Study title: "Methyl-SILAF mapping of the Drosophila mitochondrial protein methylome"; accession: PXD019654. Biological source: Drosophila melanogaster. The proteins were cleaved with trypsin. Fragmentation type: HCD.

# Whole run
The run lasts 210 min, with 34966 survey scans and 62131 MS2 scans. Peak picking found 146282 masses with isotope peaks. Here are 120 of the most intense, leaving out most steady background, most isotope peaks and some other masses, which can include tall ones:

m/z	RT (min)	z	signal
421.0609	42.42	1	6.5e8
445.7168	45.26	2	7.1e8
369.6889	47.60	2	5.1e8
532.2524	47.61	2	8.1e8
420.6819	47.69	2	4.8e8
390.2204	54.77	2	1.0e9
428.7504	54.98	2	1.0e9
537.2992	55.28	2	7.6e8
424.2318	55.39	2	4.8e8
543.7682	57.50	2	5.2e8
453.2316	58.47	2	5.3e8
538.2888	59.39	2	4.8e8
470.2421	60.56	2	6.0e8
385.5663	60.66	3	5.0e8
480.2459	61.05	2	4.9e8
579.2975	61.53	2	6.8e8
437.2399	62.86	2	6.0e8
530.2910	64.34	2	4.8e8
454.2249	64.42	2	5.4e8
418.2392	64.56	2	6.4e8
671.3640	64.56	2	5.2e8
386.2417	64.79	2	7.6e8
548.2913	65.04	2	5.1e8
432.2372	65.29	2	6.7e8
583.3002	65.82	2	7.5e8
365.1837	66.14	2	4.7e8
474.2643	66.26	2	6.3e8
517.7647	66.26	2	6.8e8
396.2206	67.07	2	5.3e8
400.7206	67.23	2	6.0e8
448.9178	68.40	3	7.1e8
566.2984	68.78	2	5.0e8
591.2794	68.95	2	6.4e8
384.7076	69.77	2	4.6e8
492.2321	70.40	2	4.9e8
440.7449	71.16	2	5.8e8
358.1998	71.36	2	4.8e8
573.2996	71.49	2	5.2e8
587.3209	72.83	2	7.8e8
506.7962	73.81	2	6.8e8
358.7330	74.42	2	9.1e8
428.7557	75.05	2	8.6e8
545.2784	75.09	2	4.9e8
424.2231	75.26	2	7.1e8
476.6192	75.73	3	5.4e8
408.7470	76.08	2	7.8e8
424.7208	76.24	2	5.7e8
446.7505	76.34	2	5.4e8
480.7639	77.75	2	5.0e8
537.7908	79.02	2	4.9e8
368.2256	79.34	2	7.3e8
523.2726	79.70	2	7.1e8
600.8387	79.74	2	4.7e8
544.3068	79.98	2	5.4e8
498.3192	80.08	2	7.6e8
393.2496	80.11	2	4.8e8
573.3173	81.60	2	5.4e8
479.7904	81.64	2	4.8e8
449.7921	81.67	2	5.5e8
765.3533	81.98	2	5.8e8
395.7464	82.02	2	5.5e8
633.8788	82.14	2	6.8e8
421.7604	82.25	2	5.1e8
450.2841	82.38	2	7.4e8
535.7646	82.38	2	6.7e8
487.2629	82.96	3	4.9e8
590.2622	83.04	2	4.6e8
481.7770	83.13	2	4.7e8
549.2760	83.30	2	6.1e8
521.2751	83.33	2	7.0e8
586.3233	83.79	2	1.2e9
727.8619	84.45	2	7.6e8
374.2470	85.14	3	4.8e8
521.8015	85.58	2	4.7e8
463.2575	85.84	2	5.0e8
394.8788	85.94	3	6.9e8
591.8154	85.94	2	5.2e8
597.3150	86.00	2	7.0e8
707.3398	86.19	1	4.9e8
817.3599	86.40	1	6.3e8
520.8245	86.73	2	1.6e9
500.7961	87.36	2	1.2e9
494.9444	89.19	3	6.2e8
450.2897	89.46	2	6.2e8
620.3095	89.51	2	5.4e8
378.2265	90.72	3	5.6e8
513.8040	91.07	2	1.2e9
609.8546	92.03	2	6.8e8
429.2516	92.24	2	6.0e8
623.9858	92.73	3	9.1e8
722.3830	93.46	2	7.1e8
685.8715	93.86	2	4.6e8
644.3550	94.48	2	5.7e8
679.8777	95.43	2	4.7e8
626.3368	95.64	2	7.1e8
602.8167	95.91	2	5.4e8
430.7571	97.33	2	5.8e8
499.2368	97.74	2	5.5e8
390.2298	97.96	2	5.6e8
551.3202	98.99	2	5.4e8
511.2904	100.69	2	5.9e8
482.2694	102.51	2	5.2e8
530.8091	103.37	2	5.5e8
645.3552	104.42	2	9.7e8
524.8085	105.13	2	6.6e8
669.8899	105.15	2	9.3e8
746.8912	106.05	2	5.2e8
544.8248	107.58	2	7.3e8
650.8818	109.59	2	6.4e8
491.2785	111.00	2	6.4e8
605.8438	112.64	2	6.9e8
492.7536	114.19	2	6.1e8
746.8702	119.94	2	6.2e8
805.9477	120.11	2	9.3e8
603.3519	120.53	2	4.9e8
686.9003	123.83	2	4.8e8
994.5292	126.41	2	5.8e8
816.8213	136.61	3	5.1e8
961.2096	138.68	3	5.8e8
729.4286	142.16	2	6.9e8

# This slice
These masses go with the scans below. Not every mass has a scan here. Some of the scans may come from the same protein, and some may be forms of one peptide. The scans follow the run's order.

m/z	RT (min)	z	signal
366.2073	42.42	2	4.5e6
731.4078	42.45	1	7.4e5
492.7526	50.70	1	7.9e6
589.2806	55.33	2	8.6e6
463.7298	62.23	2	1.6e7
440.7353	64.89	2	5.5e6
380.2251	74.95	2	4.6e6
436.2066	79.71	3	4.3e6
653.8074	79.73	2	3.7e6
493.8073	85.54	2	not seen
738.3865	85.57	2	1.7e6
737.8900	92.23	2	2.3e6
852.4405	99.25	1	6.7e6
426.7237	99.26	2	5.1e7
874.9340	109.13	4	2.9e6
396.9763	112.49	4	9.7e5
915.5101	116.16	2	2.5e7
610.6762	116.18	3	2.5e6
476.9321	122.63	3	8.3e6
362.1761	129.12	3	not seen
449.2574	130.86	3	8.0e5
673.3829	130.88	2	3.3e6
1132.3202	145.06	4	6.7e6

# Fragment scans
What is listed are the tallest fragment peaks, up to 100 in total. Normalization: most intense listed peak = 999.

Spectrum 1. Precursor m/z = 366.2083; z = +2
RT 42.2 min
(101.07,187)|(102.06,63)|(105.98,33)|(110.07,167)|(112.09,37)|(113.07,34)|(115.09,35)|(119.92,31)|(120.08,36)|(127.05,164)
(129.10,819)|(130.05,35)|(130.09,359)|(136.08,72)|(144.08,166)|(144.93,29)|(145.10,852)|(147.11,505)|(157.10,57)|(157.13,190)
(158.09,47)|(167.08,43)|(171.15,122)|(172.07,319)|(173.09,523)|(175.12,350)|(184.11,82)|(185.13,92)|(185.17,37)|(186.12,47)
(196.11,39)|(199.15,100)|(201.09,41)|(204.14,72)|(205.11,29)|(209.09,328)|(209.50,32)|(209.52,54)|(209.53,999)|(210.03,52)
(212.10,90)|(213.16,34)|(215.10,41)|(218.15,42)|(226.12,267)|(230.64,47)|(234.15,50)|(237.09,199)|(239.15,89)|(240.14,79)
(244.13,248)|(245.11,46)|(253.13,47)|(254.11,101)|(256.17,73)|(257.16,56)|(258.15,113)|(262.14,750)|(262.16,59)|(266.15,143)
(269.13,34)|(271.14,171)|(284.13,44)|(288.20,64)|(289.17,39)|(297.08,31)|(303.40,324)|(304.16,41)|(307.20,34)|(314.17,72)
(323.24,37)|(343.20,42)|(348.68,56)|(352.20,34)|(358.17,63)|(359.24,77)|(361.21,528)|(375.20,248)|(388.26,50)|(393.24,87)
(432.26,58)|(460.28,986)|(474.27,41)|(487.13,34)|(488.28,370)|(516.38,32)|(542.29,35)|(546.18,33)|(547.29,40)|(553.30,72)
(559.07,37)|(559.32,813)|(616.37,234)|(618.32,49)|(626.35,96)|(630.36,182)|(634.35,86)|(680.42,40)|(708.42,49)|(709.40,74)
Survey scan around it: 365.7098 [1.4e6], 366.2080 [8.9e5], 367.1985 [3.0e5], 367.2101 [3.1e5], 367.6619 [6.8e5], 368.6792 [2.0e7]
Sequence: TAALAER, 0.95
Annotation: imm(E) at 102.06; imm(R-NH3) at 112.09; a_2 at 145.10; y_1-NH3 at 158.09; b_2 at 173.09; y_1 at 175.12; b_3-H2O at 226.12; b_3 at 244.13; int AAL at 256.17; y_2 at 304.16; int LAE at 314.17; y_3-NH3 at 358.17; y_3 at 375.20; y_4 at 488.28; y_5-NH3 at 542.29; y_5 at 559.32; y_6 at 630.36

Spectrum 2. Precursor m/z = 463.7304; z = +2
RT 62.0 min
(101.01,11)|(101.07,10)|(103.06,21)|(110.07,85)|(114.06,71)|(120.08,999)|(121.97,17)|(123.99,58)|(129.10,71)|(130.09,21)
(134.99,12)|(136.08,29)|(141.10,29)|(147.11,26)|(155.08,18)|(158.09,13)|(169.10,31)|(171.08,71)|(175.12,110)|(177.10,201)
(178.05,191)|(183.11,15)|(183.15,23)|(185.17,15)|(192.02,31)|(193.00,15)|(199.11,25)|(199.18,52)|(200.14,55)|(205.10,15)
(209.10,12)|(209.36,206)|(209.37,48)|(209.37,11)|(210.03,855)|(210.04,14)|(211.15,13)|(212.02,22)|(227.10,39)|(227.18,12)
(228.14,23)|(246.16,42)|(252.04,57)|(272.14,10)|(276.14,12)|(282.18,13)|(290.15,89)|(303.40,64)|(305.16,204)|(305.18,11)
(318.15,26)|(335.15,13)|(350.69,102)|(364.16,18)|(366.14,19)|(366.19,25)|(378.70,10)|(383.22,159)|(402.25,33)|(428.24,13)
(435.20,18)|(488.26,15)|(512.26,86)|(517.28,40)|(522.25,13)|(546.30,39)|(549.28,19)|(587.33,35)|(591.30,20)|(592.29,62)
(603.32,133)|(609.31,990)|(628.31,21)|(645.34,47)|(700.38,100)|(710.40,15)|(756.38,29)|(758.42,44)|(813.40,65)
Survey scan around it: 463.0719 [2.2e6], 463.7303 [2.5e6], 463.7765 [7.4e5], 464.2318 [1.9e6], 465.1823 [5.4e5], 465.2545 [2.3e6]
Sequence: [+42.0106]-AGFPEHAR, 0.99
Annotation: imm(H) at 110.07; b_1 at 114.06; imm(F) at 120.08; y_1-NH3 at 158.09; b_2 at 171.08; y_1 at 175.12; int GF-CO at 177.10; int PE-CO at 199.11; int GF at 205.10; int HA at 209.10; int PE at 227.10; y_2 at 246.16; a_3 at 290.15; y_5++ at 305.16; b_3 at 318.15; int PEH at 364.16; y_3-NH3 at 366.19; y_6++ at 378.70; y_3 at 383.22; int PEHA at 435.20; y_4 at 512.26; y_5-H2O at 591.30; y_5-NH3 at 592.29; y_5 at 609.31; y_6 at 756.38; y_7 at 813.40

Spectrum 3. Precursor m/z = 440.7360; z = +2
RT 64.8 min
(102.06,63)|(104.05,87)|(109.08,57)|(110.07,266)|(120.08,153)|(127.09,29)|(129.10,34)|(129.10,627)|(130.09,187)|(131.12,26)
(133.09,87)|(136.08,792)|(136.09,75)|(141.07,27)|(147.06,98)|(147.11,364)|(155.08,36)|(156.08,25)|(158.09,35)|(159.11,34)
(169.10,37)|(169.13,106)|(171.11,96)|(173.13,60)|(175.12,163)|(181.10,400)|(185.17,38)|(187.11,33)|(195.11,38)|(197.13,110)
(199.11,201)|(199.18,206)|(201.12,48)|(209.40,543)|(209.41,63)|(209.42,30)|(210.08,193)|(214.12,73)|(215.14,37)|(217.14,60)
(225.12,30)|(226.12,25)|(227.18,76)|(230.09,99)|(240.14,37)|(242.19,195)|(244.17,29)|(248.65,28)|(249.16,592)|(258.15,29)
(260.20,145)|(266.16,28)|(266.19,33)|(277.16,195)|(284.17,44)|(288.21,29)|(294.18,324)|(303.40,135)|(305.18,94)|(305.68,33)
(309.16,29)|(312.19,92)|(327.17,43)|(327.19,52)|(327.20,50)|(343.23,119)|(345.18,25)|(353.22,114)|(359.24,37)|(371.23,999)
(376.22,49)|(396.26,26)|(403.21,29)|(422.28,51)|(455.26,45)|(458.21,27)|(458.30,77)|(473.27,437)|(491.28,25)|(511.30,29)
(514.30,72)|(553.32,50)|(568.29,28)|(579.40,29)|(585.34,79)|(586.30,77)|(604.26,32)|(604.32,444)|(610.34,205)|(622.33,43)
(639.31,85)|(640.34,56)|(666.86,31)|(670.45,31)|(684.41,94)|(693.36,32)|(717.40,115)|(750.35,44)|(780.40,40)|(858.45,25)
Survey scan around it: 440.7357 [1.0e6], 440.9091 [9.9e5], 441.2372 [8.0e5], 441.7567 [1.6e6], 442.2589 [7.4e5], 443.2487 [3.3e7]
Sequence: YLMPAGTK, 0.99
Annotation: imm(M) at 104.05; y_1-H2O at 129.10; y_1-NH3 at 130.09; imm(Y) at 136.08; y_1 at 147.11; int PAG at 226.12; a_2 at 249.16; b_2 at 277.16; y_3 at 305.18; int PAGT at 327.17; y_4 at 376.22; y_5-H2O at 455.26; y_5 at 473.27; y_6-H2O at 586.30; y_6 at 604.32; y_7 at 717.40

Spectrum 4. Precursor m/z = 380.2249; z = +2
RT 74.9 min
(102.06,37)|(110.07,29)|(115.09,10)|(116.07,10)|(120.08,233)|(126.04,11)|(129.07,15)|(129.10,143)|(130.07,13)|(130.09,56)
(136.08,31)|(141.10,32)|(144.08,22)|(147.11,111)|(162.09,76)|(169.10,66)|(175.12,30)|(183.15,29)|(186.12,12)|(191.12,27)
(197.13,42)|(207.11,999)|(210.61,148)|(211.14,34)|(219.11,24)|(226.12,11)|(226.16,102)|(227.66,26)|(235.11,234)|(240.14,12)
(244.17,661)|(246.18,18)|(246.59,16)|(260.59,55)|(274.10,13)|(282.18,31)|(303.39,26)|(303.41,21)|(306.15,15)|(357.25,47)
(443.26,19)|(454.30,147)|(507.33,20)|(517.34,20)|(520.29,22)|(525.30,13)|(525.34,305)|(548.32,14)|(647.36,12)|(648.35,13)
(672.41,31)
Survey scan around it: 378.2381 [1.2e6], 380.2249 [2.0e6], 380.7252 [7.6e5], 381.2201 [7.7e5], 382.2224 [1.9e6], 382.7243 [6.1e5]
Sequence: SFAPLPK, 0.99
Annotation: imm(F) at 120.08; y_1-H2O at 129.10; y_1-NH3 at 130.09; int AP-CO at 141.10; y_1 at 147.11; int AP at 169.10; int PL-CO at 183.15; int FA-CO at 191.12; a_2 at 207.11; int PL at 211.14; int FA at 219.11; y_2-H2O at 226.16; y_4++ at 227.66; b_2 at 235.11; y_2 at 244.17; int APL at 282.18; b_3 at 306.15; y_3 at 357.25; y_4 at 454.30; y_5 at 525.34; y_6 at 672.41

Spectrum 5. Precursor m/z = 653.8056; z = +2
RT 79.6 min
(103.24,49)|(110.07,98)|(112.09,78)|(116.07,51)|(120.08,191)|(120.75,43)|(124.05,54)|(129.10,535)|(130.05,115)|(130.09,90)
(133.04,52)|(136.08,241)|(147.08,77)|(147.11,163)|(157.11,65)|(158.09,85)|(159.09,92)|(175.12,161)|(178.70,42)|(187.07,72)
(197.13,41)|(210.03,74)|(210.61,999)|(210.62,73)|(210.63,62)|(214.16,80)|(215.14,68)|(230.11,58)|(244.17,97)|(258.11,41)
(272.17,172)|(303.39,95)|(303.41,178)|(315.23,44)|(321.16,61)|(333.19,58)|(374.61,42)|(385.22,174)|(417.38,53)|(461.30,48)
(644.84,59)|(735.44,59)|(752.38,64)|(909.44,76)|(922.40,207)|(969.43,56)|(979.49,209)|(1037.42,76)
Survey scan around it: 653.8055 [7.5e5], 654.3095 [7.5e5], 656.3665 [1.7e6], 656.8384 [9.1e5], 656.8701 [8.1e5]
Sequence: RIDGFYGC[+57.0215]YR, 0.99
Annotation: imm(R-NH3) at 112.09; imm(F) at 120.08; imm(C(cam)) at 133.04; imm(Y) at 136.08; y_1-H2O at 157.11; y_1-NH3 at 158.09; y_1 at 175.12; y_2-NH3 at 321.16; b_3 at 385.22; b_6 at 752.38; y_7 at 922.40; b_8 at 969.43; y_8 at 1037.42

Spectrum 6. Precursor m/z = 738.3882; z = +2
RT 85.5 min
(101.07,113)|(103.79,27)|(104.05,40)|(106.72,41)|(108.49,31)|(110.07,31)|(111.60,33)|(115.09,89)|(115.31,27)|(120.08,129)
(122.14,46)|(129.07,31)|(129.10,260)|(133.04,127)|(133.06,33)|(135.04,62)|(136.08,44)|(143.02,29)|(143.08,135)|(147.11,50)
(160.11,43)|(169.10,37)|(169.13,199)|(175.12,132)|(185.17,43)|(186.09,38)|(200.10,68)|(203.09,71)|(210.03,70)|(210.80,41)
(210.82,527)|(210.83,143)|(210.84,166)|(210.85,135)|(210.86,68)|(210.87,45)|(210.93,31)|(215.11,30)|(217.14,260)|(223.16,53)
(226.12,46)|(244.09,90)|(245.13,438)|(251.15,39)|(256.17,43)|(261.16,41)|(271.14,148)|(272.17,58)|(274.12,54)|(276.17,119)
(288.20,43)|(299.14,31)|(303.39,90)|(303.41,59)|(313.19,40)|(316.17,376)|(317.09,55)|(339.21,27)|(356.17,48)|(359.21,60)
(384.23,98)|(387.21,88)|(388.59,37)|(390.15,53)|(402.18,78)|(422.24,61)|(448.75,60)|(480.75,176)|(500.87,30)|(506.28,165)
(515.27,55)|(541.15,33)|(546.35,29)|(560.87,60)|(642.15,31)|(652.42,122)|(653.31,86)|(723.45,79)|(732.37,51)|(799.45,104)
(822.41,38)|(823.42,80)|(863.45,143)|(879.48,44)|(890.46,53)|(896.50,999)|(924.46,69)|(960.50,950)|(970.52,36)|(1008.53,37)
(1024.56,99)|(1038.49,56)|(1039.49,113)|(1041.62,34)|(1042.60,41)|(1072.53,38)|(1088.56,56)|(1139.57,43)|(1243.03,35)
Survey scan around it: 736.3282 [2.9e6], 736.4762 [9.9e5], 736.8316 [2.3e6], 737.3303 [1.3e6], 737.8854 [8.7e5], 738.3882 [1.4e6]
Sequence: LMAAQPPIM[+15.9949]PAYR picked at isotope +1, 0.99
Annotation: imm(Q) at 101.07; imm(M) at 104.05; imm(Y) at 136.08; y_1 at 175.12; a_2 at 217.14; b_2 at 245.13; int AAQ at 271.14; int MAA at 274.12; b_3 at 316.17; a_4 at 359.21; b_4 at 387.21; int MAAQ at 402.18; y_8-CH4SO++ at 448.75; y_8++ at 480.75; y_4 at 506.28; b_5 at 515.27; y_5 at 653.31; y_7-CH4SO at 799.45; y_7 at 863.45; y_8-CH4SO at 896.50; y_8 at 960.50; y_9-CH4SO at 1024.56; y_9 at 1088.56

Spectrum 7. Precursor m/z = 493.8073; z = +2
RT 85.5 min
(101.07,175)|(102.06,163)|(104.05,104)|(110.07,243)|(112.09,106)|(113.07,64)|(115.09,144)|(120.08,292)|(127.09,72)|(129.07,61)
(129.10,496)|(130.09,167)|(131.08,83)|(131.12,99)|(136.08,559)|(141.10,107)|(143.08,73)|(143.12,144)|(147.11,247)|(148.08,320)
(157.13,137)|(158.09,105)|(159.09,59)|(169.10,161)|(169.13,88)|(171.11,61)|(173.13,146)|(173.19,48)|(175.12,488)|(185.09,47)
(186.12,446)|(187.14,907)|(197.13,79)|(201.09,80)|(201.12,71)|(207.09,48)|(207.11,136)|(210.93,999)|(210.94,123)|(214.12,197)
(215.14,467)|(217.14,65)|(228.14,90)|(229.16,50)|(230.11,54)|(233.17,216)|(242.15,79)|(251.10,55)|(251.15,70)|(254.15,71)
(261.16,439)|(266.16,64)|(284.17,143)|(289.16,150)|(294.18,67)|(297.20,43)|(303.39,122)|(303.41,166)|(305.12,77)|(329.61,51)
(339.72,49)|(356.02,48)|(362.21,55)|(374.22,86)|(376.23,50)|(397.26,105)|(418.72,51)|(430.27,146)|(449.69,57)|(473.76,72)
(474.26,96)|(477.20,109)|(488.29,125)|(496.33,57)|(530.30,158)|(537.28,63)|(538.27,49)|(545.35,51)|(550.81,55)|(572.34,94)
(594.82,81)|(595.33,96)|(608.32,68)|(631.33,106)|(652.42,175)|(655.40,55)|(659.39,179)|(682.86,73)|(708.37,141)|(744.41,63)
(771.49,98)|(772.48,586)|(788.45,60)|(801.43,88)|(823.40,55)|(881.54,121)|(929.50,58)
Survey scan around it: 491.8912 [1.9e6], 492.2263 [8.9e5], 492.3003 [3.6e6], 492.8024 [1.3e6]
Sequence: TLIYVLHK, 0.99
Annotation: imm(H) at 110.07; y_1-H2O at 129.10; y_1-NH3 at 130.09; imm(Y) at 136.08; y_1 at 147.11; a_2 at 187.14; b_2-H2O at 197.13; b_2 at 215.14; y_2-H2O at 266.16; y_2 at 284.17; int IYV at 376.23; y_3 at 397.26; y_4 at 496.33; y_5 at 659.39; y_6 at 772.48

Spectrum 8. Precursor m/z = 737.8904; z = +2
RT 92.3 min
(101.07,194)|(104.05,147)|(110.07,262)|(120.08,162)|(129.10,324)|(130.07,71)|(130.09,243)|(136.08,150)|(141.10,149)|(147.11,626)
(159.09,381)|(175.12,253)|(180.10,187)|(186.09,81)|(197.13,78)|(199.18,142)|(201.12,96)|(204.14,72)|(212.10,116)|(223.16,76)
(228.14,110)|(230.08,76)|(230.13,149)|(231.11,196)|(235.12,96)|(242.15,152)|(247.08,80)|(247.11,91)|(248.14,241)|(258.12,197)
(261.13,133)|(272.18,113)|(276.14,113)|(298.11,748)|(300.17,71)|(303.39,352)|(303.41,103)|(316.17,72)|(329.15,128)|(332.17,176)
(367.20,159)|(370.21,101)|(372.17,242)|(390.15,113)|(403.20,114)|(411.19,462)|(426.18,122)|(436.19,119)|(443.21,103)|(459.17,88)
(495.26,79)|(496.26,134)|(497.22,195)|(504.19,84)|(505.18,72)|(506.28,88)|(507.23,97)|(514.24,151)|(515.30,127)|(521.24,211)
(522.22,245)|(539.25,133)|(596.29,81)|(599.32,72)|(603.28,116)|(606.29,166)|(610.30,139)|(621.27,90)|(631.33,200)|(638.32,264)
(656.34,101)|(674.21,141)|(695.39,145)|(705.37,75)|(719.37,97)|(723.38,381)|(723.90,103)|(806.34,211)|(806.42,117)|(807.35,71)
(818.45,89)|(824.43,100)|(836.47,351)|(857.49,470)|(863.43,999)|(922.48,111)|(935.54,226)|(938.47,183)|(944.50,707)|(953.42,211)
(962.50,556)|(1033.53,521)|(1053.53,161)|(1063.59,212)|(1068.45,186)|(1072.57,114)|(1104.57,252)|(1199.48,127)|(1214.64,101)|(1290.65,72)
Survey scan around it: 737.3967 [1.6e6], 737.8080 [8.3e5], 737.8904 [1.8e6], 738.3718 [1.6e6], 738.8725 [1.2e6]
Sequence: LM[+15.9949]AAQPPIMPAYR, 0.90
Annotation: imm(Q) at 101.07; imm(M) at 104.05; imm(Y) at 136.08; y_1 at 175.12; b_2-CH4SO at 197.13; b_2 at 261.13; b_3 at 332.17; b_4 at 403.20; y_4 at 506.28; b_5-NH3 at 514.24; y_11-NH3++ at 599.32; b_6-H2O at 610.30; y_8 at 944.50; y_9 at 1072.57; y_11 at 1214.64

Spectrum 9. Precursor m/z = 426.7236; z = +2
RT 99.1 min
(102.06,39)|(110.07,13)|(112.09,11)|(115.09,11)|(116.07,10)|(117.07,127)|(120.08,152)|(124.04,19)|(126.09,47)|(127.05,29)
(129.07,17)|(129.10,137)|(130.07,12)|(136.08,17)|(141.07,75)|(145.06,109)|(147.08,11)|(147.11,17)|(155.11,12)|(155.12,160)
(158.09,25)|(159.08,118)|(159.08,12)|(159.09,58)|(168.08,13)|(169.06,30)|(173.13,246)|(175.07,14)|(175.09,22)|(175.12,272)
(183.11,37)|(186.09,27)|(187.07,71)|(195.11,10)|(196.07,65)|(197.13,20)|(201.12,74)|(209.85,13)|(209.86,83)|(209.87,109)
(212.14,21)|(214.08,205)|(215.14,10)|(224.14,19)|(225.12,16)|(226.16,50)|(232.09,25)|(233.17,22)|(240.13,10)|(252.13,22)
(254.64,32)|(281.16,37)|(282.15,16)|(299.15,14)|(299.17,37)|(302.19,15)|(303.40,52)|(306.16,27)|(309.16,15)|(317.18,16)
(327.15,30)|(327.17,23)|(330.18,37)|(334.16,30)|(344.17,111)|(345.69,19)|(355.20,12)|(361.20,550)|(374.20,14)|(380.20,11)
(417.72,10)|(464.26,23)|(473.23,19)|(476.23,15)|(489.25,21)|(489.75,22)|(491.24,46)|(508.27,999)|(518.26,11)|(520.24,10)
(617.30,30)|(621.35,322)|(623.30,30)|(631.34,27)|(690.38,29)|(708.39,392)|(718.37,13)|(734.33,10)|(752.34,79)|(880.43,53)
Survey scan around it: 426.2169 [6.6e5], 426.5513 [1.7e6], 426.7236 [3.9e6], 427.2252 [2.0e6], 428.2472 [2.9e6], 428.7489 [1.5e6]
Sequence: GSSLFWR, 0.99
Annotation: imm(R-NH3) at 112.09; a_2 at 117.07; imm(F) at 120.08; b_2-H2O at 127.05; b_2 at 145.06; int SS-CO at 147.08; y_1-NH3 at 158.09; imm(W) at 159.09; int SL-CO at 173.13; int SS at 175.07; y_1 at 175.12; int SL-H2O at 183.11; int SL at 201.12; b_3-H2O at 214.08; b_3 at 232.09; int FW-CO at 306.16; b_4-H2O at 327.17; int FW at 334.16; y_2-NH3 at 344.17; y_5-H2O++ at 345.69; y_2 at 361.20; p-H2O++ at 417.72; y_3-NH3 at 491.24; y_3 at 508.27; y_4 at 621.35; y_5-H2O at 690.38; y_5 at 708.39

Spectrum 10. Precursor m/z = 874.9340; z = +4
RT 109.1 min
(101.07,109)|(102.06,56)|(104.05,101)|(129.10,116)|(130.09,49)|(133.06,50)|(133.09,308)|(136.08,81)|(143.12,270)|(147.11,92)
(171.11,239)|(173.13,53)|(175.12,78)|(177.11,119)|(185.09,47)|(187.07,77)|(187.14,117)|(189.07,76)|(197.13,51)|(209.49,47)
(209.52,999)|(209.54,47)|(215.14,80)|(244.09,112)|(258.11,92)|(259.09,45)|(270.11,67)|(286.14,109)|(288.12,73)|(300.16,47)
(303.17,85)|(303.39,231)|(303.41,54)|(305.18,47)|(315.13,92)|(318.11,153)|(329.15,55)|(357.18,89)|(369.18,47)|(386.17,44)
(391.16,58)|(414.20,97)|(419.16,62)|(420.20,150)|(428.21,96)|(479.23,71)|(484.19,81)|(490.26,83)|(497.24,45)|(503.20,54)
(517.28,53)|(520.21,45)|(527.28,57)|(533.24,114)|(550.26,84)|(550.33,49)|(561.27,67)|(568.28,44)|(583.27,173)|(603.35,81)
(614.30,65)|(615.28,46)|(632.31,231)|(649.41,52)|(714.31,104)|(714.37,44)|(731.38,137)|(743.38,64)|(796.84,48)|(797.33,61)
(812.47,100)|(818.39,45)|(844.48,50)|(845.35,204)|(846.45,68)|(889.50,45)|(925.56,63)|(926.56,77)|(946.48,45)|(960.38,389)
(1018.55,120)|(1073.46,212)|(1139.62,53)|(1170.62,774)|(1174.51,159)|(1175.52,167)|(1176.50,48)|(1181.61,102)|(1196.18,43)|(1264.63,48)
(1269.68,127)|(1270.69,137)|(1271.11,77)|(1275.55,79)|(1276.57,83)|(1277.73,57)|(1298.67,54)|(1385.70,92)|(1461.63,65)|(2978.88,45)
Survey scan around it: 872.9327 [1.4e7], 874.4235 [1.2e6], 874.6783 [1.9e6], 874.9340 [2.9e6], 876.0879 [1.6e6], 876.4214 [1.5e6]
Sequence: VADQLGLEQPEENKDDSQLSDEELYVQFKK picked at isotope +2, 0.90
Annotation: imm(Q) at 101.07; imm(E) at 102.06; y_1-H2O at 129.10; y_1-NH3 at 130.09; imm(Y) at 136.08; a_2 at 143.12; y_1 at 147.11; b_2 at 171.11; b_3 at 286.14; b_4 at 414.20; b_5 at 527.28; y_4 at 550.33; y_5 at 649.41; y_6 at 812.47; y_7 at 925.56; y_7 M+1 at 926.56; y_21++ at 1271.11; b_23-H2O++ at 1276.57; y_10 at 1298.67; y_11 at 1385.70

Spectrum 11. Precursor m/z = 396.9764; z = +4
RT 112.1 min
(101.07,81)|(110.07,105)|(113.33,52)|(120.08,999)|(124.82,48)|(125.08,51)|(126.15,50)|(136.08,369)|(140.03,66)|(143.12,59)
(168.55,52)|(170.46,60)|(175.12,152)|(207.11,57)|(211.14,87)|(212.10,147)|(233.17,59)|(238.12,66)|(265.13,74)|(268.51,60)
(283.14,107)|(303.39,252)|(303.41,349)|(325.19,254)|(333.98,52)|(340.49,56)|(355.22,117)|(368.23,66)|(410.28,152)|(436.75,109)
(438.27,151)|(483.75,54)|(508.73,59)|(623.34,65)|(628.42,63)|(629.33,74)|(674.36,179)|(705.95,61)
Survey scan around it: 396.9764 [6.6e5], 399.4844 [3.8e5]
Sequence: LPNIFQYAGHIRR, 0.99
Annotation: imm(Q) at 101.07; imm(H) at 110.07; imm(F) at 120.08; imm(Y) at 136.08; y_1 at 175.12; b_2 at 211.14; int PN at 212.10; b_3 at 325.19; y_6++ at 355.22; a_4 at 410.28; y_7++ at 436.75; b_4 at 438.27

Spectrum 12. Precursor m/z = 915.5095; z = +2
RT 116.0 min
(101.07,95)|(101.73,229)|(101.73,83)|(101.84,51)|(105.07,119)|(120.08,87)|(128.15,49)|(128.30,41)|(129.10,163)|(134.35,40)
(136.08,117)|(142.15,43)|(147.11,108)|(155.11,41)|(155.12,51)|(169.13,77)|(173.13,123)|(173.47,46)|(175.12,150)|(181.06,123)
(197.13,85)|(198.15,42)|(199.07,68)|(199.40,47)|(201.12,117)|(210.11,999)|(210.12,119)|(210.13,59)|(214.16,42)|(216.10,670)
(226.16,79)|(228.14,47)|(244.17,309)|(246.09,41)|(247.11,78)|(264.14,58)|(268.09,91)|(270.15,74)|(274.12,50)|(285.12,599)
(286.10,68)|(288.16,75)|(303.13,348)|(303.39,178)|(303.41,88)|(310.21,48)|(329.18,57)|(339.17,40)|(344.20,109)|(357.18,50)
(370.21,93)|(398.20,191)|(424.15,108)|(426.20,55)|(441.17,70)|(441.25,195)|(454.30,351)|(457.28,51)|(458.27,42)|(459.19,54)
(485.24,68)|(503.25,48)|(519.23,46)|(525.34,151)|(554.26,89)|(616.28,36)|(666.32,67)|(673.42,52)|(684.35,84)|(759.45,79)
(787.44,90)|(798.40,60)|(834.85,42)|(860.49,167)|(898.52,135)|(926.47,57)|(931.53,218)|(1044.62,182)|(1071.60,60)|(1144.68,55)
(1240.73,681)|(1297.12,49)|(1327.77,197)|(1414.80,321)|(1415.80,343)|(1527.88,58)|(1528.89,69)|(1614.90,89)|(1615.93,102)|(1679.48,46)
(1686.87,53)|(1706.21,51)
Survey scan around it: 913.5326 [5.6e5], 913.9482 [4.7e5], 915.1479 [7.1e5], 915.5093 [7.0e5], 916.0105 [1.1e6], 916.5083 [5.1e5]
Against scan 4, the neutral mass is about 1070.57 Da heavier. Shared peaks include that scan's y_1, y_2, y_4 and y_5.
Sequence: SQSISSPVIATSFAPLPK, 0.99
Annotation: imm(Q) at 101.07; imm(F) at 120.08; y_1-H2O at 129.10; y_1 at 147.11; int PV-CO at 169.13; int SI-CO at 173.13; int PV at 197.13; b_2-NH3 at 199.07; int SI at 201.12; b_2 at 216.10; y_2-H2O at 226.16; y_2 at 244.17; int SIS-H2O at 270.15; b_3-H2O at 285.12; b_3-NH3 at 286.10; int SIS at 288.16; b_3 at 303.13; int PVI at 310.21; int QSI at 329.18; b_4-H2O at 398.20; y_4 at 454.30; b_5-H2O at 485.24; b_5 at 503.25; y_5 at 525.34; y_7 at 759.45; y_8 at 860.49; y_9 at 931.53; y_10 at 1044.62; y_12 at 1240.73; y_13 at 1327.77; y_14 at 1414.80; y_14 M+1 at 1415.80; y_15 at 1527.88; y_15 M+1 at 1528.89; y_16 at 1614.90

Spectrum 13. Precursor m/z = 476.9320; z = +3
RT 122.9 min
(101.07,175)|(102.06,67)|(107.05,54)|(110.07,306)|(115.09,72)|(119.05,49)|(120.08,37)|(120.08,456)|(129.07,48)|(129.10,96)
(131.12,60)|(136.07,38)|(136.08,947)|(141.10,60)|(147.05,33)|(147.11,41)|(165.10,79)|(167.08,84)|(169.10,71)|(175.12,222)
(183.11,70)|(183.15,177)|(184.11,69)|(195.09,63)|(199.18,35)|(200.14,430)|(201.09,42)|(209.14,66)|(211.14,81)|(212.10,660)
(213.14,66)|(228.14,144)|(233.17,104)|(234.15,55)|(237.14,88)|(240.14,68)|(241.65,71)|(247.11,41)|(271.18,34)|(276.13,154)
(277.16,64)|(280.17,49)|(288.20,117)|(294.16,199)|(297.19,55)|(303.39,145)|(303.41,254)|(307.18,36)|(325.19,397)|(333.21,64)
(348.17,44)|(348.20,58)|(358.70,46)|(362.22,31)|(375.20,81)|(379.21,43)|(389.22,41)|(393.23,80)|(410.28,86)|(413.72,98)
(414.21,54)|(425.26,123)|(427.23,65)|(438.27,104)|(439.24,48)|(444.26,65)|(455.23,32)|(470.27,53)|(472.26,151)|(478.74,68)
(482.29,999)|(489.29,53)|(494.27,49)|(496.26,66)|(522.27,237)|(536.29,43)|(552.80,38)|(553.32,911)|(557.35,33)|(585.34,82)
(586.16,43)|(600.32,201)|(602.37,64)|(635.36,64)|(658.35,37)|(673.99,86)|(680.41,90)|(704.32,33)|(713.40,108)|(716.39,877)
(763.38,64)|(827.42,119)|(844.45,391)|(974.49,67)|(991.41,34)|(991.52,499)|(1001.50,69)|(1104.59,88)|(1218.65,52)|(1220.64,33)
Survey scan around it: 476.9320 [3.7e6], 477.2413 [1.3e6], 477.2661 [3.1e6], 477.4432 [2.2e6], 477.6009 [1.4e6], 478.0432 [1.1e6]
Compared with scan 11, this peptide measures about 156.10 Da lighter. Recurring here: that scan's b_2, b_3, b_4 and y_1. Moved by the same mass, divided by the ion's charge: that scan's y_6++ to 277.16 (y_5++ here), y_7++ to 358.70 (y_6++ here).
Sequence: LPNIFQYAGHIR, 0.99
Annotation: imm(Q) at 101.07; imm(H) at 110.07; imm(F) at 120.08; int AG at 129.07; imm(Y) at 136.08; y_1 at 175.12; a_2 at 183.15; int PN-CO at 184.11; int GH at 195.09; int NI-CO at 200.14; b_2 at 211.14; int PN at 212.10; y_3++ at 213.14; int NI at 228.14; y_4++ at 241.65; y_2-NH3 at 271.18; int FQ at 276.13; y_5++ at 277.16; y_2 at 288.20; a_3 at 297.19; b_3-H2O at 307.18; b_3 at 325.19; y_6++ at 358.70; int NIF at 375.20; int AGHI at 379.21; int IFQ at 389.22; a_4 at 410.28; y_7-NH3++ at 414.21; y_3 at 425.26; b_4 at 438.27; y_11+++ at 439.24; int PNIF at 472.26; y_4 at 482.29; y_8++ at 496.26; y_5-NH3 at 536.29; y_9++ at 552.80; y_5 at 553.32; a_5 at 557.35; b_5 at 585.34; int PNIFQ at 600.32; y_11++ at 658.35; b_6 at 713.40; y_6 at 716.39; int PNIFQY at 763.38; y_7-NH3 at 827.42; y_7 at 844.45; y_8-NH3 at 974.49; y_8 at 991.52; y_9 at 1104.59; y_10 at 1218.65

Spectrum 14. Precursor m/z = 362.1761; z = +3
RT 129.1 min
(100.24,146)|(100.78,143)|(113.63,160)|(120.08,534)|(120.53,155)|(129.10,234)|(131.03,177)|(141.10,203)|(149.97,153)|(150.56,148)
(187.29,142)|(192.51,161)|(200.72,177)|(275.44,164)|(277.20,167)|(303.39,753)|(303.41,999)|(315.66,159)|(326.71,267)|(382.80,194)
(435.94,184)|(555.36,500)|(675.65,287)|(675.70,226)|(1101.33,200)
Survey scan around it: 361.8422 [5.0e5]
Sequence: no peptide assigned

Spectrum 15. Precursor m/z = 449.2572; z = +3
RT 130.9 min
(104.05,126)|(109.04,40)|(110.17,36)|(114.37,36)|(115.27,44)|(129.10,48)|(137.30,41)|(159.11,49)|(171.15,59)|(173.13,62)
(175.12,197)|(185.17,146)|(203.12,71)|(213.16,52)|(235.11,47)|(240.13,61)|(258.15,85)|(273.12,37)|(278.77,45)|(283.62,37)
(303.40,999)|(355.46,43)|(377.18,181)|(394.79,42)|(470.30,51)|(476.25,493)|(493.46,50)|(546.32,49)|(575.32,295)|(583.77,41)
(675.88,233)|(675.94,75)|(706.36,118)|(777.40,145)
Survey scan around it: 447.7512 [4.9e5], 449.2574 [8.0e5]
Sequence: LVGSLVAMVVSDR, 0.99
Annotation: imm(M) at 104.05; y_1 at 175.12; a_2 at 185.17; b_2 at 213.16; int GSL-H2O at 240.13; int GSL at 258.15; y_2-NH3 at 273.12; y_3 at 377.18; b_5 at 470.30; y_4 at 476.25; y_5 at 575.32; y_6 at 706.36; y_7 at 777.40

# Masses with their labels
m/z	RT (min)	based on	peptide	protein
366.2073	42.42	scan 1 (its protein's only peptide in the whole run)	TAALAER	fdl (rests on one peptide)
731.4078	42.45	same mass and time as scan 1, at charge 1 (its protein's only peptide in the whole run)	TAALAER	fdl (rests on one peptide)
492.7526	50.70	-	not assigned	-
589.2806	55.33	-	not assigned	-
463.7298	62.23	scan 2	[+42.0106]-AGFPEHAR	Mtch
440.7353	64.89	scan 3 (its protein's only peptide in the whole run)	YLMPAGTK	CG5532 (rests on one peptide)
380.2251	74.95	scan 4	SFAPLPK	Mtch
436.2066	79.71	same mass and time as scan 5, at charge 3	RIDGFYGC[+57.0215]YR	Mtch
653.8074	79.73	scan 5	RIDGFYGC[+57.0215]YR	Mtch
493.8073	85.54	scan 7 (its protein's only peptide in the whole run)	TLIYVLHK	TwdlC (rests on one peptide)
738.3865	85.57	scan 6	LMAAQPPIM[+15.9949]PAYR picked at isotope +1	Mtch
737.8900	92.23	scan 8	LM[+15.9949]AAQPPIMPAYR	Mtch
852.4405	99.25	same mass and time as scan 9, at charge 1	GSSLFWR	Mtch
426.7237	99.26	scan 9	GSSLFWR	Mtch
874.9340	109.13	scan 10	VADQLGLEQPEENKDDSQLSDEELYVQFKK picked at isotope +2	Mtch
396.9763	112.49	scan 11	LPNIFQYAGHIRR	Mtch
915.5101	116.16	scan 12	SQSISSPVIATSFAPLPK	Mtch
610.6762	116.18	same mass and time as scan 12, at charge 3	SQSISSPVIATSFAPLPK	Mtch
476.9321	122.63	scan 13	LPNIFQYAGHIR	Mtch
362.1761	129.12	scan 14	not assigned	-
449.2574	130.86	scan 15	LVGSLVAMVVSDR	Mtch
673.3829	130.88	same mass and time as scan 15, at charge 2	LVGSLVAMVVSDR	Mtch
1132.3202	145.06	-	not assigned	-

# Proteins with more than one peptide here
- Scans 2, 4, 5, 6, 8, 9, 10, 11, 12, 13 and 15: 10 peptides of LD43650p (Mtch, Q9V3Y4). These scans cover residues 2-9, 64-85, 91-133, 257-269 and 287-311 of its 316 residues.